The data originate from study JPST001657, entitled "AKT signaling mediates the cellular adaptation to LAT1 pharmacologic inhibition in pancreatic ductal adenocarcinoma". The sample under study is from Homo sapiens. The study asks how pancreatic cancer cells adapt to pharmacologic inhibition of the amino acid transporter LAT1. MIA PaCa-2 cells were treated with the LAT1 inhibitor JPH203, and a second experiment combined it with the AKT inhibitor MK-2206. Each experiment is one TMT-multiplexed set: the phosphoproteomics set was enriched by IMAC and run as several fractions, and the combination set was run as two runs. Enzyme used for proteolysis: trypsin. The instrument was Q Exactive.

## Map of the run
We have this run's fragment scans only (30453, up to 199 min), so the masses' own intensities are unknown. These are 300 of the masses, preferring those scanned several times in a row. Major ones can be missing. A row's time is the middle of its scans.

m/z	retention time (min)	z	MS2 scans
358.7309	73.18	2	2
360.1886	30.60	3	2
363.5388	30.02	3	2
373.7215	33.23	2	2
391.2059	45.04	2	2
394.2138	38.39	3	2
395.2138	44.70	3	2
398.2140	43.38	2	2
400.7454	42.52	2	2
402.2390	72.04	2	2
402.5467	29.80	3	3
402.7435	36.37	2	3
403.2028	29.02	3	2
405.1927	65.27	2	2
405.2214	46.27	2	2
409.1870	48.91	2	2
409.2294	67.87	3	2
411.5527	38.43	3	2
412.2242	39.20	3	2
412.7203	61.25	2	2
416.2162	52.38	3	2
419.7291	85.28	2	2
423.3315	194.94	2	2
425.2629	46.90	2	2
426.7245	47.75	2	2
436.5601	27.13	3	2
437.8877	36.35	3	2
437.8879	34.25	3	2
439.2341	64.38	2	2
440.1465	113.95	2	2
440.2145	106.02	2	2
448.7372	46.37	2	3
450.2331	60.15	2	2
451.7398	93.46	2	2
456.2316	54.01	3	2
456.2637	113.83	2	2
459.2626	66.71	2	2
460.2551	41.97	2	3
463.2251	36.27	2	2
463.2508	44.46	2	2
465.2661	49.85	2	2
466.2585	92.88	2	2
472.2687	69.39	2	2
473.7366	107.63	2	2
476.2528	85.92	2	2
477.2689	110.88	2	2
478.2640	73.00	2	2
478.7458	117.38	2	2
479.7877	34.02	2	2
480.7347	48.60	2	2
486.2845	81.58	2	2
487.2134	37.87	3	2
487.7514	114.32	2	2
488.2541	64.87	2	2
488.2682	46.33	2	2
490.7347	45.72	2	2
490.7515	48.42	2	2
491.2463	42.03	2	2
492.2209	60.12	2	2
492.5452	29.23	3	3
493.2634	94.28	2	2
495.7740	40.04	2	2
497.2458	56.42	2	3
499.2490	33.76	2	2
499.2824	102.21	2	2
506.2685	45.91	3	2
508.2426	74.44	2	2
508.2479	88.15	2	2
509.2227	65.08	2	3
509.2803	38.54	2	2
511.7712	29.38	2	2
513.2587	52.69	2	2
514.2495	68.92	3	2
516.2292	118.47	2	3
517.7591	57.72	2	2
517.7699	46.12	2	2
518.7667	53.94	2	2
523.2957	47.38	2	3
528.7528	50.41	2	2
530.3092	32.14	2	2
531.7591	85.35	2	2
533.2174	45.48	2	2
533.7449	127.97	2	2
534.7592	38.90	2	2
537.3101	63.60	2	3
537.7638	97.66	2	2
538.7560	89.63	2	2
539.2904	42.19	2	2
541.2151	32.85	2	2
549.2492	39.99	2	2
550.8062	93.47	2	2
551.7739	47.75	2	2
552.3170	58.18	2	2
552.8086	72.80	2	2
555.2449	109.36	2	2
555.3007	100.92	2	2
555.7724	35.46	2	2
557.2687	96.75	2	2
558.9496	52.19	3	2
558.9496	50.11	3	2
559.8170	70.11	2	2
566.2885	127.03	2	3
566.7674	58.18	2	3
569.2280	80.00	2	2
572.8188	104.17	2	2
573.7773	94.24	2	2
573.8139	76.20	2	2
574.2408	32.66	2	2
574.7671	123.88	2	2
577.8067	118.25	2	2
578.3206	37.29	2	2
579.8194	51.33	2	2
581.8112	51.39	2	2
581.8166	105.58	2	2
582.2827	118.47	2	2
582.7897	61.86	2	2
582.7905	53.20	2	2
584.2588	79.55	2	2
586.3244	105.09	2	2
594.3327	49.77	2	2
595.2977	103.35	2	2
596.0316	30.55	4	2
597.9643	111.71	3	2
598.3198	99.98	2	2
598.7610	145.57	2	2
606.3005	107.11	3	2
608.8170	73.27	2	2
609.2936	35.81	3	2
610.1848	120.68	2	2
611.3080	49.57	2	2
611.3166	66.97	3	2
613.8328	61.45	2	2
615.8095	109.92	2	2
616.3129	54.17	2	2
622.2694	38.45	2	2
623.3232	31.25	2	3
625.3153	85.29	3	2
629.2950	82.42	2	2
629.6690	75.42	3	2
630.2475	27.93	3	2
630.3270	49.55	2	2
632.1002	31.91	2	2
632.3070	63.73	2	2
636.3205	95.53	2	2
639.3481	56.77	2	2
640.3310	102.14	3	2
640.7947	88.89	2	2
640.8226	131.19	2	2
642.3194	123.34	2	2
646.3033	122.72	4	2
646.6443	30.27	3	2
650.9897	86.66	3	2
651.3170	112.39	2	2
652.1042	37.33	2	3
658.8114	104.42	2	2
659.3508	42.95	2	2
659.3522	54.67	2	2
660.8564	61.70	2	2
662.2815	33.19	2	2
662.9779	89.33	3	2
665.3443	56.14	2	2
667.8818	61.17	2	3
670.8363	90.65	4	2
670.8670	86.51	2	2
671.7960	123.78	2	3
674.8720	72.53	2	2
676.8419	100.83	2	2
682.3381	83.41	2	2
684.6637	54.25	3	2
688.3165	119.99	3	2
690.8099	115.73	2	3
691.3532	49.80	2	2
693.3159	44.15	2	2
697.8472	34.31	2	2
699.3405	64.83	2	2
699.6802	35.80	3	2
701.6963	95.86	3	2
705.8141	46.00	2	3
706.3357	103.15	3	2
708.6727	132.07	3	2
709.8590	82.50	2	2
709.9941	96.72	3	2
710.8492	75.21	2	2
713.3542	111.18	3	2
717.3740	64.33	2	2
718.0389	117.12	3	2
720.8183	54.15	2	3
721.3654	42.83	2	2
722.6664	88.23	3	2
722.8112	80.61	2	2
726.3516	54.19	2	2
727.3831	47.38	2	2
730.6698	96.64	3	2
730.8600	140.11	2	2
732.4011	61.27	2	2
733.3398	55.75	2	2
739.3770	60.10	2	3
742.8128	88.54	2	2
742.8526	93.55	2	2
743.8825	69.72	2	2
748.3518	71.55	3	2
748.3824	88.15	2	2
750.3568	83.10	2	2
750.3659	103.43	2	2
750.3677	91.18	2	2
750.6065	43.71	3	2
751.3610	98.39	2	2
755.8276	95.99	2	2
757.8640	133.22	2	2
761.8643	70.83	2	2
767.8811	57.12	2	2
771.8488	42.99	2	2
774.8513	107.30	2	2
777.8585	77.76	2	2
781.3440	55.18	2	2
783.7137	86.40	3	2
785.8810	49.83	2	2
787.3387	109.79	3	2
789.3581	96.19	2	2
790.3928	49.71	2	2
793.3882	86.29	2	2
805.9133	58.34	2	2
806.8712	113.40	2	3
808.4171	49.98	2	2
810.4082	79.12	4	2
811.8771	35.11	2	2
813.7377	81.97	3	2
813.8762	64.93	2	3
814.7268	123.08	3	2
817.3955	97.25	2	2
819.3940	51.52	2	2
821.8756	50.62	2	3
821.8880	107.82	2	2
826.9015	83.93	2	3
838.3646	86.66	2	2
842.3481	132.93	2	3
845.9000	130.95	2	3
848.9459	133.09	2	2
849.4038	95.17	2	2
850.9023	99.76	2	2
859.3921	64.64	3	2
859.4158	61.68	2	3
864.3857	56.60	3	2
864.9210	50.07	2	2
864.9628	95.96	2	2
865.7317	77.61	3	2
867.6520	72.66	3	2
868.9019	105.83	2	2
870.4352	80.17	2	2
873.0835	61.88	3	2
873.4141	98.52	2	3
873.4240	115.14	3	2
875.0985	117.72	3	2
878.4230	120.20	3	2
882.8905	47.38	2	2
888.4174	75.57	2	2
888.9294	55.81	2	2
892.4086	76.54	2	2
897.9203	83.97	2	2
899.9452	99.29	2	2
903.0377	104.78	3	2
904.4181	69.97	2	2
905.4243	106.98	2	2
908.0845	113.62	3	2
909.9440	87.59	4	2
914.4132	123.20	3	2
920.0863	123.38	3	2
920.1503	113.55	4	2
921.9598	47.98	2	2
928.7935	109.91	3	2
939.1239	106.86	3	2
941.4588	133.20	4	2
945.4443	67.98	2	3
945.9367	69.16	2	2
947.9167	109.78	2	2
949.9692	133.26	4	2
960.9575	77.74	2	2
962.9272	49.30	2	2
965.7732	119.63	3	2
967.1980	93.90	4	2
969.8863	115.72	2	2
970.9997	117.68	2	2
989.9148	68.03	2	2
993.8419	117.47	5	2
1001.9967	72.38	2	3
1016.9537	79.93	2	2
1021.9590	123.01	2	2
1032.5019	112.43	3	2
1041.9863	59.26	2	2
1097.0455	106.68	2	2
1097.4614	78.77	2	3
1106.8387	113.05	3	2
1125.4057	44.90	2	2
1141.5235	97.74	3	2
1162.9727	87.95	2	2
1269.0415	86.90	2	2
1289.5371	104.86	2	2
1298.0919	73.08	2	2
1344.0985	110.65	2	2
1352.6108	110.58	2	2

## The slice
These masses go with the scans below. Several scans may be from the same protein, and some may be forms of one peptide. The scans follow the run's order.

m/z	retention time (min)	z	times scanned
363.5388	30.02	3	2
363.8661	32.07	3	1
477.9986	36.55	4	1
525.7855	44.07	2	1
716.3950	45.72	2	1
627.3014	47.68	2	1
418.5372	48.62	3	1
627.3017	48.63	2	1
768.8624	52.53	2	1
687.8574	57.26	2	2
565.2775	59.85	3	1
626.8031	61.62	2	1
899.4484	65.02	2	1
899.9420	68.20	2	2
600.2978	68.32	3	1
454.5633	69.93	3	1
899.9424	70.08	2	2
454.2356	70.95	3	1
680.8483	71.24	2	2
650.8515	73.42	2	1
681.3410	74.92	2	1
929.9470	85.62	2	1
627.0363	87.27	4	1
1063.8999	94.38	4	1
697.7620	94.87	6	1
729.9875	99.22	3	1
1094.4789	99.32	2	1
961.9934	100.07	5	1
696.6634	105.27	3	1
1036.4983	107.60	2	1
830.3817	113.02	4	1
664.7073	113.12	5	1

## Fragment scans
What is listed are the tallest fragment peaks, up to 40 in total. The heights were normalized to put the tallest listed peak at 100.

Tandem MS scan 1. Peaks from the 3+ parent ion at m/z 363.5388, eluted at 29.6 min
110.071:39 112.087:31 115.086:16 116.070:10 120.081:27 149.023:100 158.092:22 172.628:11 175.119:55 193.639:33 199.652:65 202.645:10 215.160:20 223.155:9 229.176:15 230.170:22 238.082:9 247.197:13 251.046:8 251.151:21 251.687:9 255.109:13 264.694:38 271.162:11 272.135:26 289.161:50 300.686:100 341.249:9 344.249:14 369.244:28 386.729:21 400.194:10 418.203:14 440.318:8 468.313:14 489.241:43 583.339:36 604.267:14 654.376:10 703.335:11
Assignment: [+229.1629]-RVDAENR (99%)
Source protein: Prelamin-A/C (LMNA, P02545)
Matched peaks: [(112.087, "immonium R-NH3"), (158.092, "y1-NH3"), (175.119, "y1"), (193.639, "b1 2+"), (230.170, "cleaved tag"), (272.135, "y2-NH3"), (289.161, "y2"), (300.686, "b3 2+"), (400.194, "y3-H2O"), (418.203, "y3"), (468.313, "b2-NH3"), (489.241, "y4"), (583.339, "b3-NH3"), (604.267, "y5"), (654.376, "b4-NH3"), (703.335, "y6")]

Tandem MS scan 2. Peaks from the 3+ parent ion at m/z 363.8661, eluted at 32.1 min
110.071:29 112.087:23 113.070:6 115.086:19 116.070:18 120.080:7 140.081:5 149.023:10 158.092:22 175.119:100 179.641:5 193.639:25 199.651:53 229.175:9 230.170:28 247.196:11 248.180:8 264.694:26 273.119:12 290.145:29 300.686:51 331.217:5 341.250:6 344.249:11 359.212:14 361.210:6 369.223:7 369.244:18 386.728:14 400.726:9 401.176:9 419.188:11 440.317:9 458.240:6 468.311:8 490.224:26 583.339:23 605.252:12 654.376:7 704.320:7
Against scan 1, this peptide measures about 0.98 Da heavier. The peaks in common include that scan's b1 2+, b3 2+ and y1. Shifted by that mass: that scan's y2 to 290.145, y3 to 419.188, y4 to 490.224, y5 to 605.252, y6 to 704.320.
Assignment: [+229.1629]-RVDAEN[+0.9840]R (99%)
Source protein: Prelamin-A/C (LMNA, P02545)
Matched peaks: [(112.087, "immonium R-NH3"), (158.092, "y1-NH3"), (175.119, "y1"), (193.639, "b1 2+"), (230.170, "cleaved tag"), (273.119, "y2-NH3"), (290.145, "y2"), (300.686, "b3 2+"), (400.726, "b5 2+"), (401.176, "y3-H2O"), (419.188, "y3"), (458.240, "b6 2+"), (468.311, "b2-NH3"), (490.224, "y4"), (583.339, "b3-NH3"), (605.252, "y5"), (654.376, "b4-NH3"), (704.320, "y6")]

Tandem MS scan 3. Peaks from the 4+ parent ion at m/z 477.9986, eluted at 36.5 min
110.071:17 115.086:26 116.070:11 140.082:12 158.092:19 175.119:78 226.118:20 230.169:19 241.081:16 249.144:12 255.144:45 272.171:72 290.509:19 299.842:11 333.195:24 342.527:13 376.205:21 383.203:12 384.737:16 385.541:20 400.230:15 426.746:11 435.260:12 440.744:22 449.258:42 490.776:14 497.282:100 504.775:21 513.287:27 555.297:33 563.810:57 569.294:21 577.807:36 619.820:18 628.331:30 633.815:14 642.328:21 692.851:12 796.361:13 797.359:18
Assignment: [+229.1629]-RRPEEQEEEPQPR (99%)
Source protein: RNA polymerase II subunit A C-terminal domain phosphatase (CTDP1, Q9Y5B0)
Matched peaks: [(158.092, "y1-NH3"), (175.119, "y1"), (226.118, "internal-PQ"), (230.169, "cleaved tag"), (249.144, "y4 2+"), (255.144, "y2-NH3"), (272.171, "y2"), (299.842, "b5 3+"), (342.527, "b6 3+"), (383.203, "y3-NH3"), (384.737, "b4 2+"), (385.541, "b7 3+"), (400.230, "y3"), (440.744, "b5-NH3 2+"), (449.258, "b5 2+"), (497.282, "y4"), (504.775, "b6-NH3 2+"), (513.287, "b6 2+"), (569.294, "b7-NH3 2+"), (577.807, "b7 2+"), (633.815, "b8-NH3 2+"), (642.328, "b8 2+")]

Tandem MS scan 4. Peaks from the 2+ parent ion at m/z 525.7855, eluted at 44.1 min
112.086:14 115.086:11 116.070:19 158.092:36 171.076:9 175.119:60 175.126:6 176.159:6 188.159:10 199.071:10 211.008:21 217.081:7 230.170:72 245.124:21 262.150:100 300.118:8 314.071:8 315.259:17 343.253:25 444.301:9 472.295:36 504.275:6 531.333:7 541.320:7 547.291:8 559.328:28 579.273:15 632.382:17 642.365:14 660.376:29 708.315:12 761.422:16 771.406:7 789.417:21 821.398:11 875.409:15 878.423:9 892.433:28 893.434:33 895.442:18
Assignment: [+229.1629]-LESTESR (99%)
Source protein: Prelamin-A/C (LMNA, P02545)
Matched peaks: [(112.086, "immonium R-NH3"), (158.092, "y1-NH3"), (175.119, "y1"), (199.071, "internal-ES-H2O"), (217.081, "internal-ES"), (230.170, "cleaved tag"), (245.124, "y2-NH3"), (262.150, "y2"), (315.259, "a1"), (343.253, "b1"), (444.301, "a2"), (472.295, "b2"), (531.333, "a3"), (541.320, "b3-H2O"), (559.328, "b3"), (579.273, "y5"), (632.382, "a4"), (642.365, "b4-H2O"), (660.376, "b4"), (708.315, "y6"), (761.422, "a5"), (771.406, "b5-H2O"), (789.417, "b5")]

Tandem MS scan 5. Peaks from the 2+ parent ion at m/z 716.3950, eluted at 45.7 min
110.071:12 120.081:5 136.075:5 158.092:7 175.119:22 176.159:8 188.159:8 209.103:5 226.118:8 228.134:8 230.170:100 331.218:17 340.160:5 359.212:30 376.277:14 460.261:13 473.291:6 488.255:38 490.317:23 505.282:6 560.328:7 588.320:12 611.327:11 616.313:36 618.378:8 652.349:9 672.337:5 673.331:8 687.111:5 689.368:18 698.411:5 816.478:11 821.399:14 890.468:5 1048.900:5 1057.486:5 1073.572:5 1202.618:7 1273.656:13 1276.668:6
Assignment: [+229.1629]-EEQTPQNK[+229.1629] (85%)
Source protein: L-lactate dehydrogenase A chain (LDHA, P00338)
Matched peaks: [(226.118, "internal-PQ"), (230.170, "cleaved tag"), (331.218, "a1"), (340.160, "internal-PQN"), (359.212, "b1"), (376.277, "y1"), (460.261, "a2"), (473.291, "y2-NH3"), (488.255, "b2"), (490.317, "y2"), (588.320, "a3"), (616.313, "b3"), (618.378, "y3"), (816.478, "y5"), (1073.572, "y7")]

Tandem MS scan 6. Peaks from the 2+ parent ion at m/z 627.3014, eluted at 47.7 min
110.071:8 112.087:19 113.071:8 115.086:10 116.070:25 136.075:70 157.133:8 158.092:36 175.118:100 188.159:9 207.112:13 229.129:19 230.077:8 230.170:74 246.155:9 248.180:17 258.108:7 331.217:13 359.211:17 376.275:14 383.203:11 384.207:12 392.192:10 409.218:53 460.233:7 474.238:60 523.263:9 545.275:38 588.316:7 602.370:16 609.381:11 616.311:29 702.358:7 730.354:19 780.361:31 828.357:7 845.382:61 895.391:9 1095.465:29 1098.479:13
Assignment: [+229.1629]-EDAANN[+0.9840]YAR (99%)
Source protein: Tubulin alpha-1A chain (TUBA1A, Q71U36) (or a close relative)
Matched peaks: [(112.087, "immonium R-NH3"), (136.075, "immonium Y"), (158.092, "y1-NH3"), (175.118, "y1"), (229.129, "y2-NH3"), (230.077, "internal-NN[+0.9840]"), (230.170, "cleaved tag"), (246.155, "y2"), (258.108, "internal-DAA"), (331.217, "a1"), (359.211, "b1"), (392.192, "y3-NH3"), (409.218, "y3"), (474.238, "b2"), (545.275, "b3"), (588.316, "a4"), (616.311, "b4"), (702.358, "a5"), (730.354, "b5"), (780.361, "y7"), (828.357, "b6-NH3"), (845.382, "b6"), (895.391, "y8")]

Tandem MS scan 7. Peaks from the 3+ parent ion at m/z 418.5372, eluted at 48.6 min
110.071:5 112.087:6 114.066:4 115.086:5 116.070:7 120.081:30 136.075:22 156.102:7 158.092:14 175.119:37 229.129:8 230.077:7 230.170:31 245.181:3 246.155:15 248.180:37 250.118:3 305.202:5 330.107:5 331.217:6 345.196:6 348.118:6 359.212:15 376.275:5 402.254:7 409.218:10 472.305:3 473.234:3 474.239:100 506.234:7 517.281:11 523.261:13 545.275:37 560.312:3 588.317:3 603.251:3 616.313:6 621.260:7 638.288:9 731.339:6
Same neutral mass as scan 6, at another charge. A modification may sit on another residue here, which would move the fragments between the two sites. Recurring here: that scan's b1, b2, b3, b4, y1, y2 and y3.
Assignment: [+229.1629]-EDAAN[+0.9840]NYAR (99%)
Source protein: Tubulin alpha-1A chain (TUBA1A, Q71U36) (or a close relative)
Matched peaks: [(112.087, "immonium R-NH3"), (136.075, "immonium Y"), (158.092, "y1-NH3"), (175.119, "y1"), (229.129, "y2-NH3"), (230.077, "internal-N[+0.9840]N"), (230.170, "cleaved tag"), (246.155, "y2"), (331.217, "a1"), (359.212, "b1"), (409.218, "y3"), (474.239, "b2"), (506.234, "y4-NH3"), (517.281, "a3"), (523.261, "y4"), (545.275, "b3"), (588.317, "a4"), (616.313, "b4"), (621.260, "y5-NH3"), (638.288, "y5"), (731.339, "b5")]

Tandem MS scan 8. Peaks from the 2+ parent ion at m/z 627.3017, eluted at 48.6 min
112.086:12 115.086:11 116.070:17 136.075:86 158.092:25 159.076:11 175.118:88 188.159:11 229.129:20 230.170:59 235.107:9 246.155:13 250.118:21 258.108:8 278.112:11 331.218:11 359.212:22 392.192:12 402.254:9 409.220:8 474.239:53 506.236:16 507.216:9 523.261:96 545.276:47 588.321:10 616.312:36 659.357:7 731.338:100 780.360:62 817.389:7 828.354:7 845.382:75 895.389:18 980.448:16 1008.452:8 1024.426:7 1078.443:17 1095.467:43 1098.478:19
Same precursor as scan 6. A modification may sit on another residue here, which would move the fragments between the two sites. The peaks in common include scan 6's b3, b4, b6, y1, y2, y3, y7 and y8.
Assignment: [+229.1629]-EDAAN[+0.9840]NYAR (99%)
Source protein: Tubulin alpha-1A chain (TUBA1A, Q71U36) (or a close relative)
Matched peaks: [(112.086, "immonium R-NH3"), (136.075, "immonium Y"), (158.092, "y1-NH3"), (175.118, "y1"), (229.129, "y2-NH3"), (230.170, "cleaved tag"), (235.107, "internal-YA"), (246.155, "y2"), (250.118, "internal-NY-CO"), (258.108, "internal-DAA"), (278.112, "internal-NY"), (331.218, "a1"), (359.212, "b1"), (392.192, "y3-NH3"), (409.220, "y3"), (474.239, "b2"), (506.236, "y4-NH3"), (523.261, "y4"), (545.276, "b3"), (588.321, "a4"), (616.312, "b4"), (731.338, "b5"), (780.360, "y7"), (817.389, "a6"), (828.354, "b6-NH3"), (845.382, "b6"), (895.389, "y8"), (980.448, "a7"), (1008.452, "b7")]

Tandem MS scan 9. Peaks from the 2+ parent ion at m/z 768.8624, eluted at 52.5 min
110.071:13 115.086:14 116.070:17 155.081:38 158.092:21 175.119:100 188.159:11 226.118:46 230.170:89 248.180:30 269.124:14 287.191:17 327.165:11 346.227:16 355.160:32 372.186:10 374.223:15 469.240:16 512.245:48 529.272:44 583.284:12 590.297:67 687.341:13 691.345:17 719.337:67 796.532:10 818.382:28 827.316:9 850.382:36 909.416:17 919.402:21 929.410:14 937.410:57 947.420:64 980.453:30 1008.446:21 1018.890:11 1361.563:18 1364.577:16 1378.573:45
Assignment: [+229.1629]-GSTDEMSAPGAER (99%)
Source protein: Ubiquitin carboxyl-terminal hydrolase 42 (USP42, Q9H9J4)
Matched peaks: [(155.081, "internal-PG"), (158.092, "y1-NH3"), (175.119, "y1"), (226.118, "internal-APG"), (230.170, "cleaved tag"), (287.191, "b1"), (346.227, "a2"), (355.160, "internal-PGAE"), (374.223, "b2"), (512.245, "y5-NH3"), (529.272, "y5"), (583.284, "y6-NH3"), (590.297, "b4"), (687.341, "y7"), (691.345, "a5"), (719.337, "b5"), (818.382, "y8"), (850.382, "b6"), (909.416, "a7"), (919.402, "b7-H2O"), (929.410, "y9-H2O"), (937.410, "b7"), (947.420, "y9"), (980.453, "a8"), (1008.446, "b8")]

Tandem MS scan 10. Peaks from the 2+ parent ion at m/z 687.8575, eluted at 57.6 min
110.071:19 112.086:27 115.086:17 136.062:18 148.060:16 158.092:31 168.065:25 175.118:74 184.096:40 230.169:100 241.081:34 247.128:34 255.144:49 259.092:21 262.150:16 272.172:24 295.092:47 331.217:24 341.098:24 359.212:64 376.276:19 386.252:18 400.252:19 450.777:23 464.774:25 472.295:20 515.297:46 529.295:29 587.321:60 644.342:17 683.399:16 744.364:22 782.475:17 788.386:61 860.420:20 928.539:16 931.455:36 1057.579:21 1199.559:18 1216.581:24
Assignment: [+229.1629]-ELN[+0.9840]GSEAATPR (99%)
Source protein: RNA polymerase II subunit A C-terminal domain phosphatase (CTDP1, Q9Y5B0)
Matched peaks: [(112.086, "immonium R-NH3"), (158.092, "y1-NH3"), (175.118, "y1"), (230.169, "cleaved tag"), (255.144, "y2-NH3"), (272.172, "y2"), (331.217, "a1"), (359.212, "b1"), (472.295, "b2"), (515.297, "y5"), (587.321, "b3"), (644.342, "b4"), (788.386, "y8"), (860.420, "b6"), (931.455, "b7")]

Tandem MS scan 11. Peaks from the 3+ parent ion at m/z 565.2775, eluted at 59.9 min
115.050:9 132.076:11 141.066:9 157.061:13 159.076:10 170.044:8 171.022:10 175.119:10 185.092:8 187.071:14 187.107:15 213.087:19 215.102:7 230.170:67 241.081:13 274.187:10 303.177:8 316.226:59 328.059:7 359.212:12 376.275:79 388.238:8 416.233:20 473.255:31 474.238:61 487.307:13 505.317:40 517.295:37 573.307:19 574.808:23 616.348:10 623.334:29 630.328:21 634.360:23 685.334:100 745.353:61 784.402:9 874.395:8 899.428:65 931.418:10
Assignment: [+229.1629]-EDVGDEGEEEK[+229.1629] (99%)
Source protein: Cytoplasmic dynein 1 heavy chain 1 (DYNC1H1, Q14204)
Matched peaks: [(230.170, "cleaved tag"), (359.212, "b1"), (376.275, "y1"), (474.238, "b2"), (487.307, "y2-H2O"), (505.317, "y2"), (573.307, "b3"), (616.348, "y3-H2O"), (630.328, "b4"), (634.360, "y3"), (745.353, "b5"), (874.395, "b6"), (931.418, "b7")]

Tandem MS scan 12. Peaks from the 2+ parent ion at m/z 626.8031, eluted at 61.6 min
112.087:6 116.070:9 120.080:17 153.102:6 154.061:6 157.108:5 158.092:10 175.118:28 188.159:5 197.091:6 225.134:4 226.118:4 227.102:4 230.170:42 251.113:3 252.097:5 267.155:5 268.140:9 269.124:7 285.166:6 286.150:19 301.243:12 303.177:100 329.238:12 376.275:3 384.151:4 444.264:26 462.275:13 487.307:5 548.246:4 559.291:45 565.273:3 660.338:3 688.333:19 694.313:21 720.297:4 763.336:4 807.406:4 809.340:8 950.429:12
Assignment: [+229.1629]-VDN[+0.9840]EFDQR (99%)
Source protein: Cytoplasmic dynein 1 heavy chain 1 (DYNC1H1, Q14204)
Matched peaks: [(112.087, "immonium R-NH3"), (120.080, "immonium F"), (157.108, "y1-H2O"), (158.092, "y1-NH3"), (175.118, "y1"), (230.170, "cleaved tag"), (285.166, "y2-H2O"), (286.150, "y2-NH3"), (301.243, "a1"), (303.177, "y2"), (329.238, "b1"), (444.264, "b2"), (548.246, "y4-NH3"), (559.291, "b3"), (565.273, "y4"), (660.338, "a4"), (688.333, "b4"), (694.313, "y5"), (809.340, "y6"), (950.429, "b6")]

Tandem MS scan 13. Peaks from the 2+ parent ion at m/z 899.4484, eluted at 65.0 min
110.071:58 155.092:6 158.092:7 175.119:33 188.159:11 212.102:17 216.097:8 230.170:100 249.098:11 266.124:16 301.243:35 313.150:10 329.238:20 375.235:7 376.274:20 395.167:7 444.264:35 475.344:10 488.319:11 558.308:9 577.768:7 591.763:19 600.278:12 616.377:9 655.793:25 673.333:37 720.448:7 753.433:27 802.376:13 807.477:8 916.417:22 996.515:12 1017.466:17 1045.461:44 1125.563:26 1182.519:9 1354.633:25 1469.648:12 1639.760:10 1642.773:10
Assignment: [+229.1629]-VDNDENEHQLSLR (99%)
Source protein: Nucleophosmin (NPM1, P06748)
Matched peaks: [(110.071, "immonium H"), (158.092, "y1-NH3"), (175.119, "y1"), (230.170, "cleaved tag"), (266.124, "internal-HQ"), (301.243, "a1"), (329.238, "b1"), (375.235, "y3"), (395.167, "internal-EHQ"), (444.264, "b2"), (488.319, "y4"), (558.308, "b3"), (591.763, "b8 2+"), (616.377, "y5"), (655.793, "b9 2+"), (673.333, "b4"), (753.433, "y6"), (802.376, "b5"), (916.417, "b6"), (996.515, "y8"), (1017.466, "a7"), (1045.461, "b7"), (1125.563, "y9"), (1182.519, "b8"), (1354.633, "y11"), (1469.648, "y12")]

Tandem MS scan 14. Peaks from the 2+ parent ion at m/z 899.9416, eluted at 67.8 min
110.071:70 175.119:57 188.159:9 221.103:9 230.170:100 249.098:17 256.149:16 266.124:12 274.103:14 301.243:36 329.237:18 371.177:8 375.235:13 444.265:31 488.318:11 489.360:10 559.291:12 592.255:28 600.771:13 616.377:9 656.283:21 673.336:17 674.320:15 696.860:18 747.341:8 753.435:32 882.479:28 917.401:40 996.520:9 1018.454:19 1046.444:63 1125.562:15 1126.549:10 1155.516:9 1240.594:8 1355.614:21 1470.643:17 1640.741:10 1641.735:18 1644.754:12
Against scan 13, this peptide measures about 0.99 Da heavier. Recurring here: that scan's b2, y1, y3, y4, y5, y6, y8 and y9. Moved by the same mass, divided by the ion's charge: scan 13's b3 to 559.291, b4 to 674.320, b6 to 917.401, b7 to 1046.444, b8 2+ to 592.255.
Assignment: [+229.1629]-VDN[+0.9840]DENEHQLSLR (99%)
Source protein: Nucleophosmin (NPM1, P06748)
Matched peaks: [(110.071, "immonium H"), (175.119, "y1"), (230.170, "cleaved tag"), (266.124, "internal-HQ"), (301.243, "a1"), (329.237, "b1"), (375.235, "y3"), (444.265, "b2"), (488.318, "y4"), (559.291, "b3"), (592.255, "b8 2+"), (616.377, "y5"), (656.283, "b9 2+"), (674.320, "b4"), (747.341, "b11-H2O 2+"), (753.435, "y6"), (882.479, "y7"), (917.401, "b6"), (996.520, "y8"), (1018.454, "a7"), (1046.444, "b7"), (1125.562, "y9"), (1240.594, "y10"), (1355.614, "y11"), (1470.643, "y12")]

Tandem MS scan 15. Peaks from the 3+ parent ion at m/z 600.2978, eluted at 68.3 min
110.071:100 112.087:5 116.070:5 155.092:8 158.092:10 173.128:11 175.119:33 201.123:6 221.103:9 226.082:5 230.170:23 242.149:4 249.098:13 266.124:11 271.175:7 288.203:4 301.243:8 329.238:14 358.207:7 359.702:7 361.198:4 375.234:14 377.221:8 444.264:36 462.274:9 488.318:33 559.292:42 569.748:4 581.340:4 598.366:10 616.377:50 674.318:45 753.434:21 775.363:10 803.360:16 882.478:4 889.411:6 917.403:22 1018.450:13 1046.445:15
The same neutral mass as scan 14, in a different charge state. Shared peaks include that scan's b6, b7, y1, y3, y4, y5, y6 and y7.
Assignment: [+229.1629]-VDN[+0.9840]DENEHQLSLR (99%)
Source protein: Nucleophosmin (NPM1, P06748)
Matched peaks: [(110.071, "immonium H"), (112.087, "immonium R-NH3"), (158.092, "y1-NH3"), (173.128, "internal-LS-CO"), (175.119, "y1"), (201.123, "internal-LS"), (230.170, "cleaved tag"), (242.149, "internal-QL"), (266.124, "internal-HQ"), (271.175, "y2-NH3"), (288.203, "y2"), (301.243, "a1"), (329.238, "b1"), (358.207, "y3-NH3"), (375.234, "y3"), (377.221, "y6 2+"), (444.264, "b2"), (488.318, "y4"), (559.292, "b3"), (598.366, "y5-H2O"), (616.377, "y5"), (674.318, "b4"), (753.434, "y6"), (775.363, "a5"), (803.360, "b5"), (882.478, "y7"), (889.411, "a6"), (917.403, "b6"), (1018.450, "a7"), (1046.445, "b7")]

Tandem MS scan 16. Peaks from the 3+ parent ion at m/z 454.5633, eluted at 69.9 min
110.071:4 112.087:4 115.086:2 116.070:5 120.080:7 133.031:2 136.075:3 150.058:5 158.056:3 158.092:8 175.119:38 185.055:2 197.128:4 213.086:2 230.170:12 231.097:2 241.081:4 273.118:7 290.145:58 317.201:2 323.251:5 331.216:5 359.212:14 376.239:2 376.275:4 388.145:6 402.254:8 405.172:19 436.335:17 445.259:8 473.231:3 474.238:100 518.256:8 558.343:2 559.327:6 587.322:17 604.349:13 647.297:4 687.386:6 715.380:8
Assignment: [+229.1629]-EDLQELN[+0.9840]DR (99%)
Source protein: Prelamin-A/C (LMNA, P02545)
Matched peaks: [(112.087, "immonium R-NH3"), (158.092, "y1-NH3"), (175.119, "y1"), (230.170, "cleaved tag"), (273.118, "y2-NH3"), (290.145, "y2"), (331.216, "a1"), (359.212, "b1"), (388.145, "y3-NH3"), (405.172, "y3"), (474.238, "b2"), (518.256, "y4"), (559.327, "a3"), (587.322, "b3"), (647.297, "y5"), (687.386, "a4"), (715.380, "b4")]

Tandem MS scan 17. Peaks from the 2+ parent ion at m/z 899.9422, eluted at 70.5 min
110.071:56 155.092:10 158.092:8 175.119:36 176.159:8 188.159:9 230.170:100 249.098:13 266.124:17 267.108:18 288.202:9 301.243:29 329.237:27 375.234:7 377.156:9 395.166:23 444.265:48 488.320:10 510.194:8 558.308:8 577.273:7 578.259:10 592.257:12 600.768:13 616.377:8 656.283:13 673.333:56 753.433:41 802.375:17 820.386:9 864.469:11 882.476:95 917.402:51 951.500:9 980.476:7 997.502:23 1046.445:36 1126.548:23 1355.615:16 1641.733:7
The same precursor as scan 14, but 3 min later. A modification may sit on another residue here, which would move the fragments between the two sites. Recurring here: that scan's b9 2+, y1, y3, y4, y5, y6, y7 and y11.
Assignment: [+229.1629]-VDNDEN[+0.9840]EHQLSLR (99%)
Source protein: Nucleophosmin (NPM1, P06748)
Matched peaks: [(110.071, "immonium H"), (158.092, "y1-NH3"), (175.119, "y1"), (230.170, "cleaved tag"), (249.098, "internal-EH-H2O"), (266.124, "internal-HQ"), (267.108, "internal-EH"), (288.202, "y2"), (301.243, "a1"), (329.237, "b1"), (375.234, "y3"), (377.156, "internal-EHQ-H2O"), (395.166, "internal-EHQ"), (444.265, "b2"), (488.320, "y4"), (510.194, "internal-N[+0.9840]EHQ"), (558.308, "b3"), (592.257, "b8 2+"), (616.377, "y5"), (656.283, "b9 2+"), (673.333, "b4"), (753.433, "y6"), (802.375, "b5"), (864.469, "y7-H2O"), (882.476, "y7"), (917.402, "b6"), (980.476, "y8-NH3"), (997.502, "y8"), (1046.445, "b7"), (1126.548, "y9"), (1355.615, "y11")]

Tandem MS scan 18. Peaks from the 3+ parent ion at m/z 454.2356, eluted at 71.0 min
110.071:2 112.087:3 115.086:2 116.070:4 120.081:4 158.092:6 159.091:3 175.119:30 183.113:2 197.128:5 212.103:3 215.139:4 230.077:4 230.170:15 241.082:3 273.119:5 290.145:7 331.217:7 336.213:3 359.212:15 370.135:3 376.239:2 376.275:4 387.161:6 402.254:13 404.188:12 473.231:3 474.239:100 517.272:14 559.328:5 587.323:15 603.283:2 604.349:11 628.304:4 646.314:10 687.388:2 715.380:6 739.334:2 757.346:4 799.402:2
Compared with scan 16, this peptide measures about 0.98 Da lighter. Recurring here: scan 16's b1, b2, b3, b4, y1 and y2. Shifted by that mass: scan 16's y3 to 404.188, y4 to 517.272, y5 to 646.314.
Assignment: [+229.1629]-EDLQELNDR (99%)
Source protein: Prelamin-A/C (LMNA, P02545)
Matched peaks: [(112.087, "immonium R-NH3"), (158.092, "y1-NH3"), (175.119, "y1"), (230.077, "internal-ND"), (230.170, "cleaved tag"), (273.119, "y2-NH3"), (290.145, "y2"), (331.217, "a1"), (359.212, "b1"), (387.161, "y3-NH3"), (404.188, "y3"), (474.239, "b2"), (517.272, "y4"), (559.328, "a3"), (587.323, "b3"), (628.304, "y5-H2O"), (646.314, "y5"), (687.388, "a4"), (715.380, "b4"), (757.346, "y6-NH3")]

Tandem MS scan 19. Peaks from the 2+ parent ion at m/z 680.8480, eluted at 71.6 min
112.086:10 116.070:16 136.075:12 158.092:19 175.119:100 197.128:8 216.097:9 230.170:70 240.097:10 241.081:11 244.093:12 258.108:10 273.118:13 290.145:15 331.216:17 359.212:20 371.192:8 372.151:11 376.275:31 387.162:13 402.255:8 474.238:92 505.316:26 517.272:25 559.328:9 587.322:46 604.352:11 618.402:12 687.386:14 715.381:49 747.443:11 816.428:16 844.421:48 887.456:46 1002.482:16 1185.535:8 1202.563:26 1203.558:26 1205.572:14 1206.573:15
Same neutral mass as scan 18, in a different charge state. Shared peaks include that scan's b1, b2, b3, b4, y1, y2 and y4.
Assignment: [+229.1629]-EDLQELNDR (99%)
Source protein: Prelamin-A/C (LMNA, P02545)
Matched peaks: [(112.086, "immonium R-NH3"), (158.092, "y1-NH3"), (175.119, "y1"), (230.170, "cleaved tag"), (240.097, "internal-QE-H2O"), (258.108, "internal-QE"), (273.118, "y2-NH3"), (290.145, "y2"), (331.216, "a1"), (359.212, "b1"), (371.192, "internal-LQE"), (387.162, "y3-NH3"), (474.238, "b2"), (517.272, "y4"), (559.328, "a3"), (587.322, "b3"), (687.386, "a4"), (715.381, "b4"), (816.428, "a5"), (844.421, "b5"), (887.456, "y7"), (1002.482, "y8")]

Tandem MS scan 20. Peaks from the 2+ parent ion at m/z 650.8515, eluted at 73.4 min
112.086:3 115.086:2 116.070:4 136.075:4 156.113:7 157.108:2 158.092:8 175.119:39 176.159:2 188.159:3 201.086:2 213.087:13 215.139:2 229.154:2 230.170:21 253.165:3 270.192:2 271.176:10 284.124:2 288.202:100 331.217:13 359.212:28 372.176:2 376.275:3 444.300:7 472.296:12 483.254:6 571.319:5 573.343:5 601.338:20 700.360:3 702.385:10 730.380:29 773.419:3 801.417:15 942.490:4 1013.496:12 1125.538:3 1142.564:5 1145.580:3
Assignment: [+229.1629]-EIEEAPDIR (99%)
Source protein: RNA polymerase II subunit A C-terminal domain phosphatase (CTDP1, Q9Y5B0)
Matched peaks: [(112.086, "immonium R-NH3"), (157.108, "y1-H2O"), (158.092, "y1-NH3"), (175.119, "y1"), (201.086, "internal-EA"), (213.087, "internal-PD"), (230.170, "cleaved tag"), (270.192, "y2-H2O"), (271.176, "y2-NH3"), (284.124, "internal-APD"), (288.202, "y2"), (331.217, "a1"), (359.212, "b1"), (372.176, "internal-IEE"), (444.300, "a2"), (472.296, "b2"), (483.254, "y4-NH3"), (571.319, "y5"), (573.343, "a3"), (601.338, "b3"), (700.360, "y6"), (702.385, "a4"), (730.380, "b4"), (773.419, "a5"), (801.417, "b5"), (942.490, "y8"), (1013.496, "b7")]

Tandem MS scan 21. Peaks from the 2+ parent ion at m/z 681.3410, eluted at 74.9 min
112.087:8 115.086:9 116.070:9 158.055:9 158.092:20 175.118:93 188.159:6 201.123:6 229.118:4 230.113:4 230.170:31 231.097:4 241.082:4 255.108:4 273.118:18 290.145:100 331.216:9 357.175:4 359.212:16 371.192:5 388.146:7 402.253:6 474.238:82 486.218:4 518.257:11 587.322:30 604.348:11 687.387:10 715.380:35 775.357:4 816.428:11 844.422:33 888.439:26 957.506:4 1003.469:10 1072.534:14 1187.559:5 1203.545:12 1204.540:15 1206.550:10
The same neutral mass as scan 16, in a different charge state, but 5 min later. Recurring here: scan 16's b1, b2, b3, b4, y1, y2 and y4.
Assignment: [+229.1629]-EDLQELN[+0.9840]DR (99%)
Source protein: Prelamin-A/C (LMNA, P02545)
Matched peaks: [(112.087, "immonium R-NH3"), (158.092, "y1-NH3"), (175.118, "y1"), (201.123, "internal-DL-CO"), (229.118, "internal-DL"), (230.170, "cleaved tag"), (273.118, "y2-NH3"), (290.145, "y2"), (331.216, "a1"), (357.175, "internal-DLQ"), (359.212, "b1"), (371.192, "internal-LQE"), (388.146, "y3-NH3"), (474.238, "b2"), (486.218, "internal-DLQE"), (518.257, "y4"), (587.322, "b3"), (687.387, "a4"), (715.380, "b4"), (775.357, "y6"), (816.428, "a5"), (844.422, "b5"), (888.439, "y7"), (957.506, "b6"), (1003.469, "y8"), (1072.534, "b7"), (1187.559, "b8")]

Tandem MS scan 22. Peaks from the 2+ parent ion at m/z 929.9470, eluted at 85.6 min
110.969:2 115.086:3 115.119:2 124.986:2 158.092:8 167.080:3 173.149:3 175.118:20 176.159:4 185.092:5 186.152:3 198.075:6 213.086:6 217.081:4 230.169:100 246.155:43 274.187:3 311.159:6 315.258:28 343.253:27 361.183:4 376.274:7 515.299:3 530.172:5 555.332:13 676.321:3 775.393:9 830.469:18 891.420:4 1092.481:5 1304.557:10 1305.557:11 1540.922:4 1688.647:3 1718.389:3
Assignment: [+229.1629]-IPDPDSDDVSEVDAR (99%)
Source protein: SWI/SNF-related matrix-associated actin-dependent regulator of chromatin subfamily A member 4 (SMARCA4, P51532)
Matched peaks: [(158.092, "y1-NH3"), (175.118, "y1"), (185.092, "internal-PD-CO"), (213.086, "internal-PD"), (217.081, "internal-SE"), (230.169, "cleaved tag"), (246.155, "y2"), (315.258, "a1"), (343.253, "b1"), (361.183, "y3"), (530.172, "internal-PDSDD"), (555.332, "b3"), (676.321, "y6"), (775.393, "y7"), (1092.481, "y10"), (1304.557, "y12"), (1305.557, "y12 13C")]

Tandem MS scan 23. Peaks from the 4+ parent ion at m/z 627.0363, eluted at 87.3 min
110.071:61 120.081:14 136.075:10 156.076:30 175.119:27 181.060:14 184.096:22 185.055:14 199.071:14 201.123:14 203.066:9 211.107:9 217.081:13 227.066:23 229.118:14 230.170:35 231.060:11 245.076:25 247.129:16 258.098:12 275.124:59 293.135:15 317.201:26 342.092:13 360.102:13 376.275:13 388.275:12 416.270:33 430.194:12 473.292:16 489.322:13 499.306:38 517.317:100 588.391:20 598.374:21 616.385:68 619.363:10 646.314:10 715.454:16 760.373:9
Assignment: [+229.1629]-SVTVVEDDEDEDGDDLLHHH (90%)
Source protein: Prelamin-A/C (LMNA, P02545)
Matched peaks: [(110.071, "immonium H"), (156.076, "y1"), (201.123, "internal-VT"), (203.066, "internal-DD-CO"), (211.107, "internal-VE-H2O"), (217.081, "internal-ED-CO"), (227.066, "internal-ED-H2O"), (229.118, "internal-VE"), (230.170, "cleaved tag"), (231.060, "internal-DD"), (245.076, "internal-ED"), (275.124, "y2-H2O"), (293.135, "y2"), (317.201, "b1"), (342.092, "internal-EDD-H2O"), (360.102, "internal-EDD"), (388.275, "a2"), (416.270, "b2"), (430.194, "y3"), (489.322, "a3"), (499.306, "b3-H2O"), (517.317, "b3"), (588.391, "a4"), (598.374, "b4-H2O"), (616.385, "b4"), (715.454, "b5")]

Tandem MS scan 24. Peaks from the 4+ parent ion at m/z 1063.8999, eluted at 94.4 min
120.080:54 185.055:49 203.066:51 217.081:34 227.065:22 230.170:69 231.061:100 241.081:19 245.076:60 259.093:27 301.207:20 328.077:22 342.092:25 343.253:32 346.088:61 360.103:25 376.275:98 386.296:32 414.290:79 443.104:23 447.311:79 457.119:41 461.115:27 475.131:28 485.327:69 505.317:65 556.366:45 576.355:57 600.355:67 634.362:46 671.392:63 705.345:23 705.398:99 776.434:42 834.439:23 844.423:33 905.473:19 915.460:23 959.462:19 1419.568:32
Assignment: [+229.1629]-LAADEDDDDDDEEDDDEDDDDDDFDDEEAEEK[+229.1629]A (90%)
Source protein: Nucleophosmin (NPM1, P06748)
Matched peaks: [(120.080, "immonium F"), (230.170, "cleaved tag"), (342.092, "internal-DED-H2O"), (343.253, "b1"), (346.088, "internal-DDD"), (360.103, "internal-DED"), (386.296, "a2"), (414.290, "b2"), (447.311, "y2"), (461.115, "internal-DDDD"), (475.131, "internal-DEDD"), (485.327, "b3"), (576.355, "y3"), (600.355, "b4"), (705.398, "y4"), (776.434, "y5"), (844.423, "b6"), (905.473, "y6"), (1419.568, "b11")]

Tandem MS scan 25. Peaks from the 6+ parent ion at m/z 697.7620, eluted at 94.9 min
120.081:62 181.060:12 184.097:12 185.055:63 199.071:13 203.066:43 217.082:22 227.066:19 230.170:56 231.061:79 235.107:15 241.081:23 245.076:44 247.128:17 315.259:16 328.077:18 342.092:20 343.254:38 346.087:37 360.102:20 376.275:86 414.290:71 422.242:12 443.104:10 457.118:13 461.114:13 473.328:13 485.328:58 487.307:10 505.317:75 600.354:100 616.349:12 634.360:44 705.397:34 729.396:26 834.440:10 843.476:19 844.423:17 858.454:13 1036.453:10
Against scan 24, this peptide measures about 71.04 Da lighter. Shared peaks include scan 24's b1, b2, b3, b4 and b6. Moved by the same mass: that scan's y2 to 376.275 (y1 here), y3 to 505.317 (y2 here), y4 to 634.360 (y3 here), y5 to 705.397 (y4 here), y6 to 834.440 (y5 here).
Assignment: [+229.1629]-LAADEDDDDDDEEDDDEDDDDDDFDDEEAEEK[+229.1629] (90%)
Source protein: Nucleophosmin (NPM1, P06748)
Matched peaks: [(120.081, "immonium F"), (203.066, "internal-DD-CO"), (217.082, "internal-DE-CO"), (227.066, "internal-DE-H2O"), (230.170, "cleaved tag"), (231.061, "internal-DD"), (245.076, "internal-DE"), (315.259, "a1"), (342.092, "internal-DED-H2O"), (343.254, "b1"), (346.087, "internal-DDD"), (360.102, "internal-DED"), (376.275, "y1"), (414.290, "b2"), (461.114, "internal-DDDD"), (485.328, "b3"), (487.307, "y2-H2O"), (505.317, "y2"), (600.354, "b4"), (616.349, "y3-H2O"), (634.360, "y3"), (705.397, "y4"), (729.396, "b5"), (834.440, "y5"), (844.423, "b6")]

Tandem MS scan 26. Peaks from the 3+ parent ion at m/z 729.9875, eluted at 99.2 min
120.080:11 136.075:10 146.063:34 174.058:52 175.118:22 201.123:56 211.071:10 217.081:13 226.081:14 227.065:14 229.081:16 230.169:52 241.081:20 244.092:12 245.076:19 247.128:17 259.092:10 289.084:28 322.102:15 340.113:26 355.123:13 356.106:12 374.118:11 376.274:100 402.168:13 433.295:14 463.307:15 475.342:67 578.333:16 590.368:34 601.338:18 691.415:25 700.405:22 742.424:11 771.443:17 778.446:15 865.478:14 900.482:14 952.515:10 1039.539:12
Assignment: [+42.0106]-MDIEDEENMSSSSTDVK[+229.1629] (99%)
Source protein: Double-stranded RNA-specific editase 1 (ADARB1, P78563)
Matched peaks: [(146.063, "a1"), (174.058, "b1"), (217.081, "internal-TD"), (226.081, "internal-EN-H2O"), (227.065, "internal-ED-H2O"), (230.169, "cleaved tag"), (241.081, "internal-EE-H2O"), (244.092, "internal-EN"), (245.076, "internal-ED"), (259.092, "internal-EE"), (289.084, "b2"), (356.106, "internal-EDE-H2O"), (374.118, "internal-EDE"), (376.274, "y1"), (402.168, "b3"), (475.342, "y2"), (590.368, "y3"), (691.415, "y4"), (778.446, "y5"), (865.478, "y6"), (952.515, "y7"), (1039.539, "y8")]

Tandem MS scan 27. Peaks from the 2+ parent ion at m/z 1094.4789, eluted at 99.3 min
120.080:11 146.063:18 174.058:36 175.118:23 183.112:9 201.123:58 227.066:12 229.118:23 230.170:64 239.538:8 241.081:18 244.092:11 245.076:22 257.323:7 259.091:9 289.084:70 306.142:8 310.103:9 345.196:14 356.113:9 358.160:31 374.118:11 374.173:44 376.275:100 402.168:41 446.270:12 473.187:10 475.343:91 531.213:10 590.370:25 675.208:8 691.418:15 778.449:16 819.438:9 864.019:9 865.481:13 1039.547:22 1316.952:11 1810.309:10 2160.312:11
Same neutral mass as scan 26, in a different charge state and at about the same time. Recurring here: scan 26's b3, y1, y2, y3, y4, y5, y6 and y8.
Assignment: [+42.0106]-MDIEDEENMSSSSTDVK[+229.1629] (99%)
Source protein: Double-stranded RNA-specific editase 1 (ADARB1, P78563)
Matched peaks: [(146.063, "a1"), (174.058, "b1"), (201.123, "internal-DI-CO"), (227.066, "internal-ED-H2O"), (229.118, "internal-DI"), (230.170, "cleaved tag"), (241.081, "internal-EE-H2O"), (244.092, "internal-EN"), (245.076, "internal-ED"), (259.091, "internal-EE"), (289.084, "b2"), (358.160, "internal-DIE"), (374.118, "internal-EDE"), (374.173, "a3"), (376.275, "y1"), (402.168, "b3"), (473.187, "internal-DIED"), (475.343, "y2"), (531.213, "b4"), (590.370, "y3"), (691.418, "y4"), (778.449, "y5"), (865.481, "y6"), (1039.547, "y8")]

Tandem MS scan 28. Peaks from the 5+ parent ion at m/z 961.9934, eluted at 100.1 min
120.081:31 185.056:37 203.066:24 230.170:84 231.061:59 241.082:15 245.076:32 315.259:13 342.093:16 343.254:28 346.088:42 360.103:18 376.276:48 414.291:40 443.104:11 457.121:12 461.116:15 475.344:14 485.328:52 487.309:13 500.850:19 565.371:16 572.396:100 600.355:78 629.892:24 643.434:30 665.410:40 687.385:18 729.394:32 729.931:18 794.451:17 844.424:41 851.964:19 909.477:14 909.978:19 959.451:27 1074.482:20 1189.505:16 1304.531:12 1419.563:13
Compared with scan 24, the neutral mass is about 553.36 Da heavier. The peaks in common include scan 24's b1, b2, b3, b4, b6 and b11.
Assignment: [+229.1629]-LAADEDDDDDDEEDDDEDDDDDDFDDEEAEEK[+229.1629]APVK[+229.1629] (99%)
Source protein: Nucleophosmin (NPM1, P06748)
Matched peaks: [(120.081, "immonium F"), (203.066, "internal-DD-CO"), (230.170, "cleaved tag"), (231.061, "internal-DD"), (245.076, "internal-DE"), (315.259, "a1"), (342.093, "internal-DED-H2O"), (343.254, "b1"), (346.088, "internal-DDD"), (360.103, "internal-DED"), (376.276, "y1"), (414.291, "b2"), (461.116, "internal-DDDD"), (475.344, "y2"), (485.328, "b3"), (487.309, "internal-EK[+229.1629]"), (500.850, "y5 2+"), (565.371, "y6 2+"), (572.396, "y3"), (600.355, "b4"), (629.892, "y7 2+"), (643.434, "y4"), (665.410, "y8 2+"), (687.385, "internal-AEEK[+229.1629]"), (729.394, "b5"), (729.931, "y9 2+"), (794.451, "y10 2+"), (844.424, "b6"), (851.964, "y11 2+"), (909.477, "y12 2+"), (909.978, "y12 2+ 13C"), (959.451, "b7"), (1074.482, "b8"), (1189.505, "b9"), (1304.531, "b10"), (1419.563, "b11")]

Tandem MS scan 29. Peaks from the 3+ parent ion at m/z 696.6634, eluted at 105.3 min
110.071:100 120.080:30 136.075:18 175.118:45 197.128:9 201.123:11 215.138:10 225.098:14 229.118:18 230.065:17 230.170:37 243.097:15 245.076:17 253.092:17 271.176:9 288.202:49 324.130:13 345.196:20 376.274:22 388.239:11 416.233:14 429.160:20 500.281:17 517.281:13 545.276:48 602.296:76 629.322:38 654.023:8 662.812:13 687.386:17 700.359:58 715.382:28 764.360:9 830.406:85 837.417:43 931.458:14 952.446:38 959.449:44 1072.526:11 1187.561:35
Assignment: [+229.1629]-DAEGLDEIDHAEM[+15.9949]ELR (99%)
Source protein: Plasma membrane calcium-transporting ATPase 4 (ATP2B4, P23634)
Matched peaks: [(110.071, "immonium H"), (175.118, "y1"), (201.123, "internal-LD-CO"), (225.098, "internal-DH-CO"), (229.118, "internal-LD"), (230.170, "cleaved tag"), (245.076, "internal-DE"), (253.092, "internal-DH"), (271.176, "y2-NH3"), (288.202, "y2"), (324.130, "internal-DHA"), (345.196, "b1"), (388.239, "a2"), (416.233, "b2"), (500.281, "y4-CH4SO"), (517.281, "a3"), (545.276, "b3"), (602.296, "b4"), (629.322, "y5-CH4SO"), (662.812, "b10 2+"), (687.386, "a5"), (700.359, "y6-CH4SO"), (715.382, "b5"), (764.360, "y6"), (830.406, "b6"), (837.417, "y7-CH4SO"), (931.458, "a7"), (952.446, "y8-CH4SO"), (959.449, "b7"), (1072.526, "b8"), (1187.561, "b9")]

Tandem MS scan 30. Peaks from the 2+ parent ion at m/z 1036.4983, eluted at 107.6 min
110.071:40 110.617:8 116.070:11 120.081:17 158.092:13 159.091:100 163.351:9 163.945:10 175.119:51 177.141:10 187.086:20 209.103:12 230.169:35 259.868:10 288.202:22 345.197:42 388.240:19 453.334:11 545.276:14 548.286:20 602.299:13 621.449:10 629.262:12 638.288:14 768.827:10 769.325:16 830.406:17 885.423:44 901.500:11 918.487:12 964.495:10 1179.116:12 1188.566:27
Against scan 29, the neutral mass is about 15.99 Da lighter. The peaks in common include that scan's b1, b3, b4, b6, y1 and y2.
Assignment: [+229.1629]-DAEGLDEIDHAEMELR (99%)
Source protein: Plasma membrane calcium-transporting ATPase 4 (ATP2B4, P23634)
Matched peaks: [(110.071, "immonium H"), (158.092, "y1-NH3"), (175.119, "y1"), (209.103, "internal-HA"), (230.169, "cleaved tag"), (288.202, "y2"), (345.197, "b1"), (388.240, "a2"), (545.276, "b3"), (548.286, "y4"), (602.299, "b4"), (830.406, "b6"), (885.423, "y7")]

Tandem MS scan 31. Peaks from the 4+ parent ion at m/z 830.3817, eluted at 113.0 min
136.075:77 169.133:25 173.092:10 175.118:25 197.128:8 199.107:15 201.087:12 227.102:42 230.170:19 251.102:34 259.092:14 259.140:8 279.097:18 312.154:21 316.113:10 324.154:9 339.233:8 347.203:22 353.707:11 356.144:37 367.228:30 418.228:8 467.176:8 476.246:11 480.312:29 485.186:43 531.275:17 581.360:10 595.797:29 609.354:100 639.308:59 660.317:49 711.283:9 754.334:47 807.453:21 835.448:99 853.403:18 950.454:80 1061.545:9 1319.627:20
Assignment: [+229.1629]-HLEPEPEEEIIAEDYDDDPVDYEATR (99%)
Source protein: Polyglutamine-binding protein 1 (PQBP1, O60828)
Matched peaks: [(136.075, "immonium Y"), (169.133, "internal-PV-CO"), (173.092, "internal-AT"), (175.118, "y1"), (197.128, "internal-PV"), (199.107, "internal-EP-CO"), (201.087, "internal-AE"), (227.102, "internal-EP"), (230.170, "cleaved tag"), (251.102, "internal-DY-CO"), (259.092, "internal-EE"), (259.140, "y2-NH3"), (279.097, "internal-DY"), (312.154, "internal-DPV"), (316.113, "internal-AED"), (324.154, "internal-PEP"), (339.233, "a1"), (347.203, "y3"), (353.707, "b4 2+"), (356.144, "internal-EPE"), (367.228, "b1"), (418.228, "b5 2+"), (476.246, "y4"), (480.312, "b2"), (485.186, "internal-EPEE"), (531.275, "b7 2+"), (581.360, "a3"), (595.797, "b8 2+"), (609.354, "b3"), (639.308, "y5"), (660.317, "b9 2+"), (711.283, "internal-PEPEEE"), (754.334, "y6"), (807.453, "a5"), (835.448, "b5"), (853.403, "y7"), (950.454, "y8"), (1061.545, "b7"), (1319.627, "b9")]

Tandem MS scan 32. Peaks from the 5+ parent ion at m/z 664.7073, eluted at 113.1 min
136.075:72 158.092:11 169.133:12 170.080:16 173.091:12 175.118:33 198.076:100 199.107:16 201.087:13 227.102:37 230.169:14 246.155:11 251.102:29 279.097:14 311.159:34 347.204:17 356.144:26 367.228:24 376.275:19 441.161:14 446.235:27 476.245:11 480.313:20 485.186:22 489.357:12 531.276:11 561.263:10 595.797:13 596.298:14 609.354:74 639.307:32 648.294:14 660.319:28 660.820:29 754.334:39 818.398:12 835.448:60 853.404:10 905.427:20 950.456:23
Assignment: [+229.1629]-HLEPEPEEEIIAEDYDDDPVDYEATR selected as M+1 (99%)
Source protein: Polyglutamine-binding protein 1 (PQBP1, O60828)
Matched peaks: [(136.075, "immonium Y"), (158.092, "y1-NH3"), (173.091, "internal-AT"), (175.118, "y1"), (199.107, "internal-EP-CO"), (201.087, "internal-AE"), (227.102, "internal-EP"), (230.169, "cleaved tag"), (251.102, "internal-DY-CO"), (279.097, "internal-DY"), (347.204, "y3"), (356.144, "internal-EPE"), (367.228, "b1"), (476.245, "y4"), (480.313, "b2"), (485.186, "internal-EPEE"), (531.276, "b7 2+"), (595.797, "b8 2+"), (596.298, "b8 2+ 13C"), (609.354, "b3"), (639.307, "y5"), (660.319, "b9 2+"), (660.820, "b9 2+ 13C"), (754.334, "y6"), (835.448, "b5"), (853.404, "y7"), (950.456, "y8")]

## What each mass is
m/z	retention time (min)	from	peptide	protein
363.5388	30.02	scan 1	[+229.1629]-RVDAENR	LMNA
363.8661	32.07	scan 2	[+229.1629]-RVDAEN[+0.9840]R	LMNA
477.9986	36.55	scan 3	[+229.1629]-RRPEEQEEEPQPR	CTDP1
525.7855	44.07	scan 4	[+229.1629]-LESTESR	LMNA
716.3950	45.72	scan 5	[+229.1629]-EEQTPQNK[+229.1629]	LDHA
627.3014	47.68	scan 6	[+229.1629]-EDAANN[+0.9840]YAR	TUBA1A (or a close relative)
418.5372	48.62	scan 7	[+229.1629]-EDAAN[+0.9840]NYAR	TUBA1A (or a close relative)
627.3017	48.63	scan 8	[+229.1629]-EDAAN[+0.9840]NYAR	TUBA1A (or a close relative)
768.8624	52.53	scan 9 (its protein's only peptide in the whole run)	[+229.1629]-GSTDEMSAPGAER	USP42 (rests on one peptide)
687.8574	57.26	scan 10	[+229.1629]-ELN[+0.9840]GSEAATPR	CTDP1
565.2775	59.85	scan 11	[+229.1629]-EDVGDEGEEEK[+229.1629]	DYNC1H1
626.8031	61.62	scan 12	[+229.1629]-VDN[+0.9840]EFDQR	DYNC1H1
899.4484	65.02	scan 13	[+229.1629]-VDNDENEHQLSLR	NPM1
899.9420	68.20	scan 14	[+229.1629]-VDN[+0.9840]DENEHQLSLR	NPM1
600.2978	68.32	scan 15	[+229.1629]-VDN[+0.9840]DENEHQLSLR	NPM1
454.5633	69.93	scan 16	[+229.1629]-EDLQELN[+0.9840]DR	LMNA
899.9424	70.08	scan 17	[+229.1629]-VDNDEN[+0.9840]EHQLSLR	NPM1
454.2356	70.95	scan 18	[+229.1629]-EDLQELNDR	LMNA
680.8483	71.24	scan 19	[+229.1629]-EDLQELNDR	LMNA
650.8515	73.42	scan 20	[+229.1629]-EIEEAPDIR	CTDP1
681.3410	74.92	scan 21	[+229.1629]-EDLQELN[+0.9840]DR	LMNA
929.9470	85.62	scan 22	[+229.1629]-IPDPDSDDVSEVDAR	SMARCA4
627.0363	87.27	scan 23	[+229.1629]-SVTVVEDDEDEDGDDLLHHH	LMNA
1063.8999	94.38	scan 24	[+229.1629]-LAADEDDDDDDEEDDDEDDDDDDFDDEEAEEK[+229.1629]A	NPM1
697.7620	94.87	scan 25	[+229.1629]-LAADEDDDDDDEEDDDEDDDDDDFDDEEAEEK[+229.1629]	NPM1
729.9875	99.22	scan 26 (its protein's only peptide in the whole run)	[+42.0106]-MDIEDEENMSSSSTDVK[+229.1629]	ADARB1 (rests on one peptide)
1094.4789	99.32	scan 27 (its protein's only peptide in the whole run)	[+42.0106]-MDIEDEENMSSSSTDVK[+229.1629]	ADARB1 (rests on one peptide)
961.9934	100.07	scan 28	[+229.1629]-LAADEDDDDDDEEDDDEDDDDDDFDDEEAEEK[+229.1629]APVK[+229.1629]	NPM1
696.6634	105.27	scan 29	[+229.1629]-DAEGLDEIDHAEM[+15.9949]ELR	ATP2B4
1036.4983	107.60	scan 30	[+229.1629]-DAEGLDEIDHAEMELR	ATP2B4
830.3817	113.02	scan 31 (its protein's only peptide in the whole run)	[+229.1629]-HLEPEPEEEIIAEDYDDDPVDYEATR	PQBP1 (rests on one peptide)
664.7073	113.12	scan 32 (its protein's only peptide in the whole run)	[+229.1629]-HLEPEPEEEIIAEDYDDDPVDYEATR selected as M+1	PQBP1 (rests on one peptide)

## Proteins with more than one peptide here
- Scans 1, 2, 4, 16, 18, 19, 21 and 23: 4 peptides of Prelamin-A/C (LMNA, P02545). These scans cover residues 33-41, 190-196, 421-427 and 546-565 of its 664 residues.
- Scans 3, 10 and 20: 3 peptides of RNA polymerase II subunit A C-terminal domain phosphatase (CTDP1, Q9Y5B0). These scans cover residues 383-393, 615-623 and 877-889 of its 961 residues.
- Scans 11 and 12: 2 peptides of Cytoplasmic dynein 1 heavy chain 1 (DYNC1H1, Q14204). These scans cover residues 86-96 and 4256-4263 of its 4646 residues.
- Scans 13, 14, 15, 17, 24, 25 and 28: 4 peptides of Nucleophosmin (NPM1, P06748). These scans cover residues 33-45 and 158-193 of its 294 residues.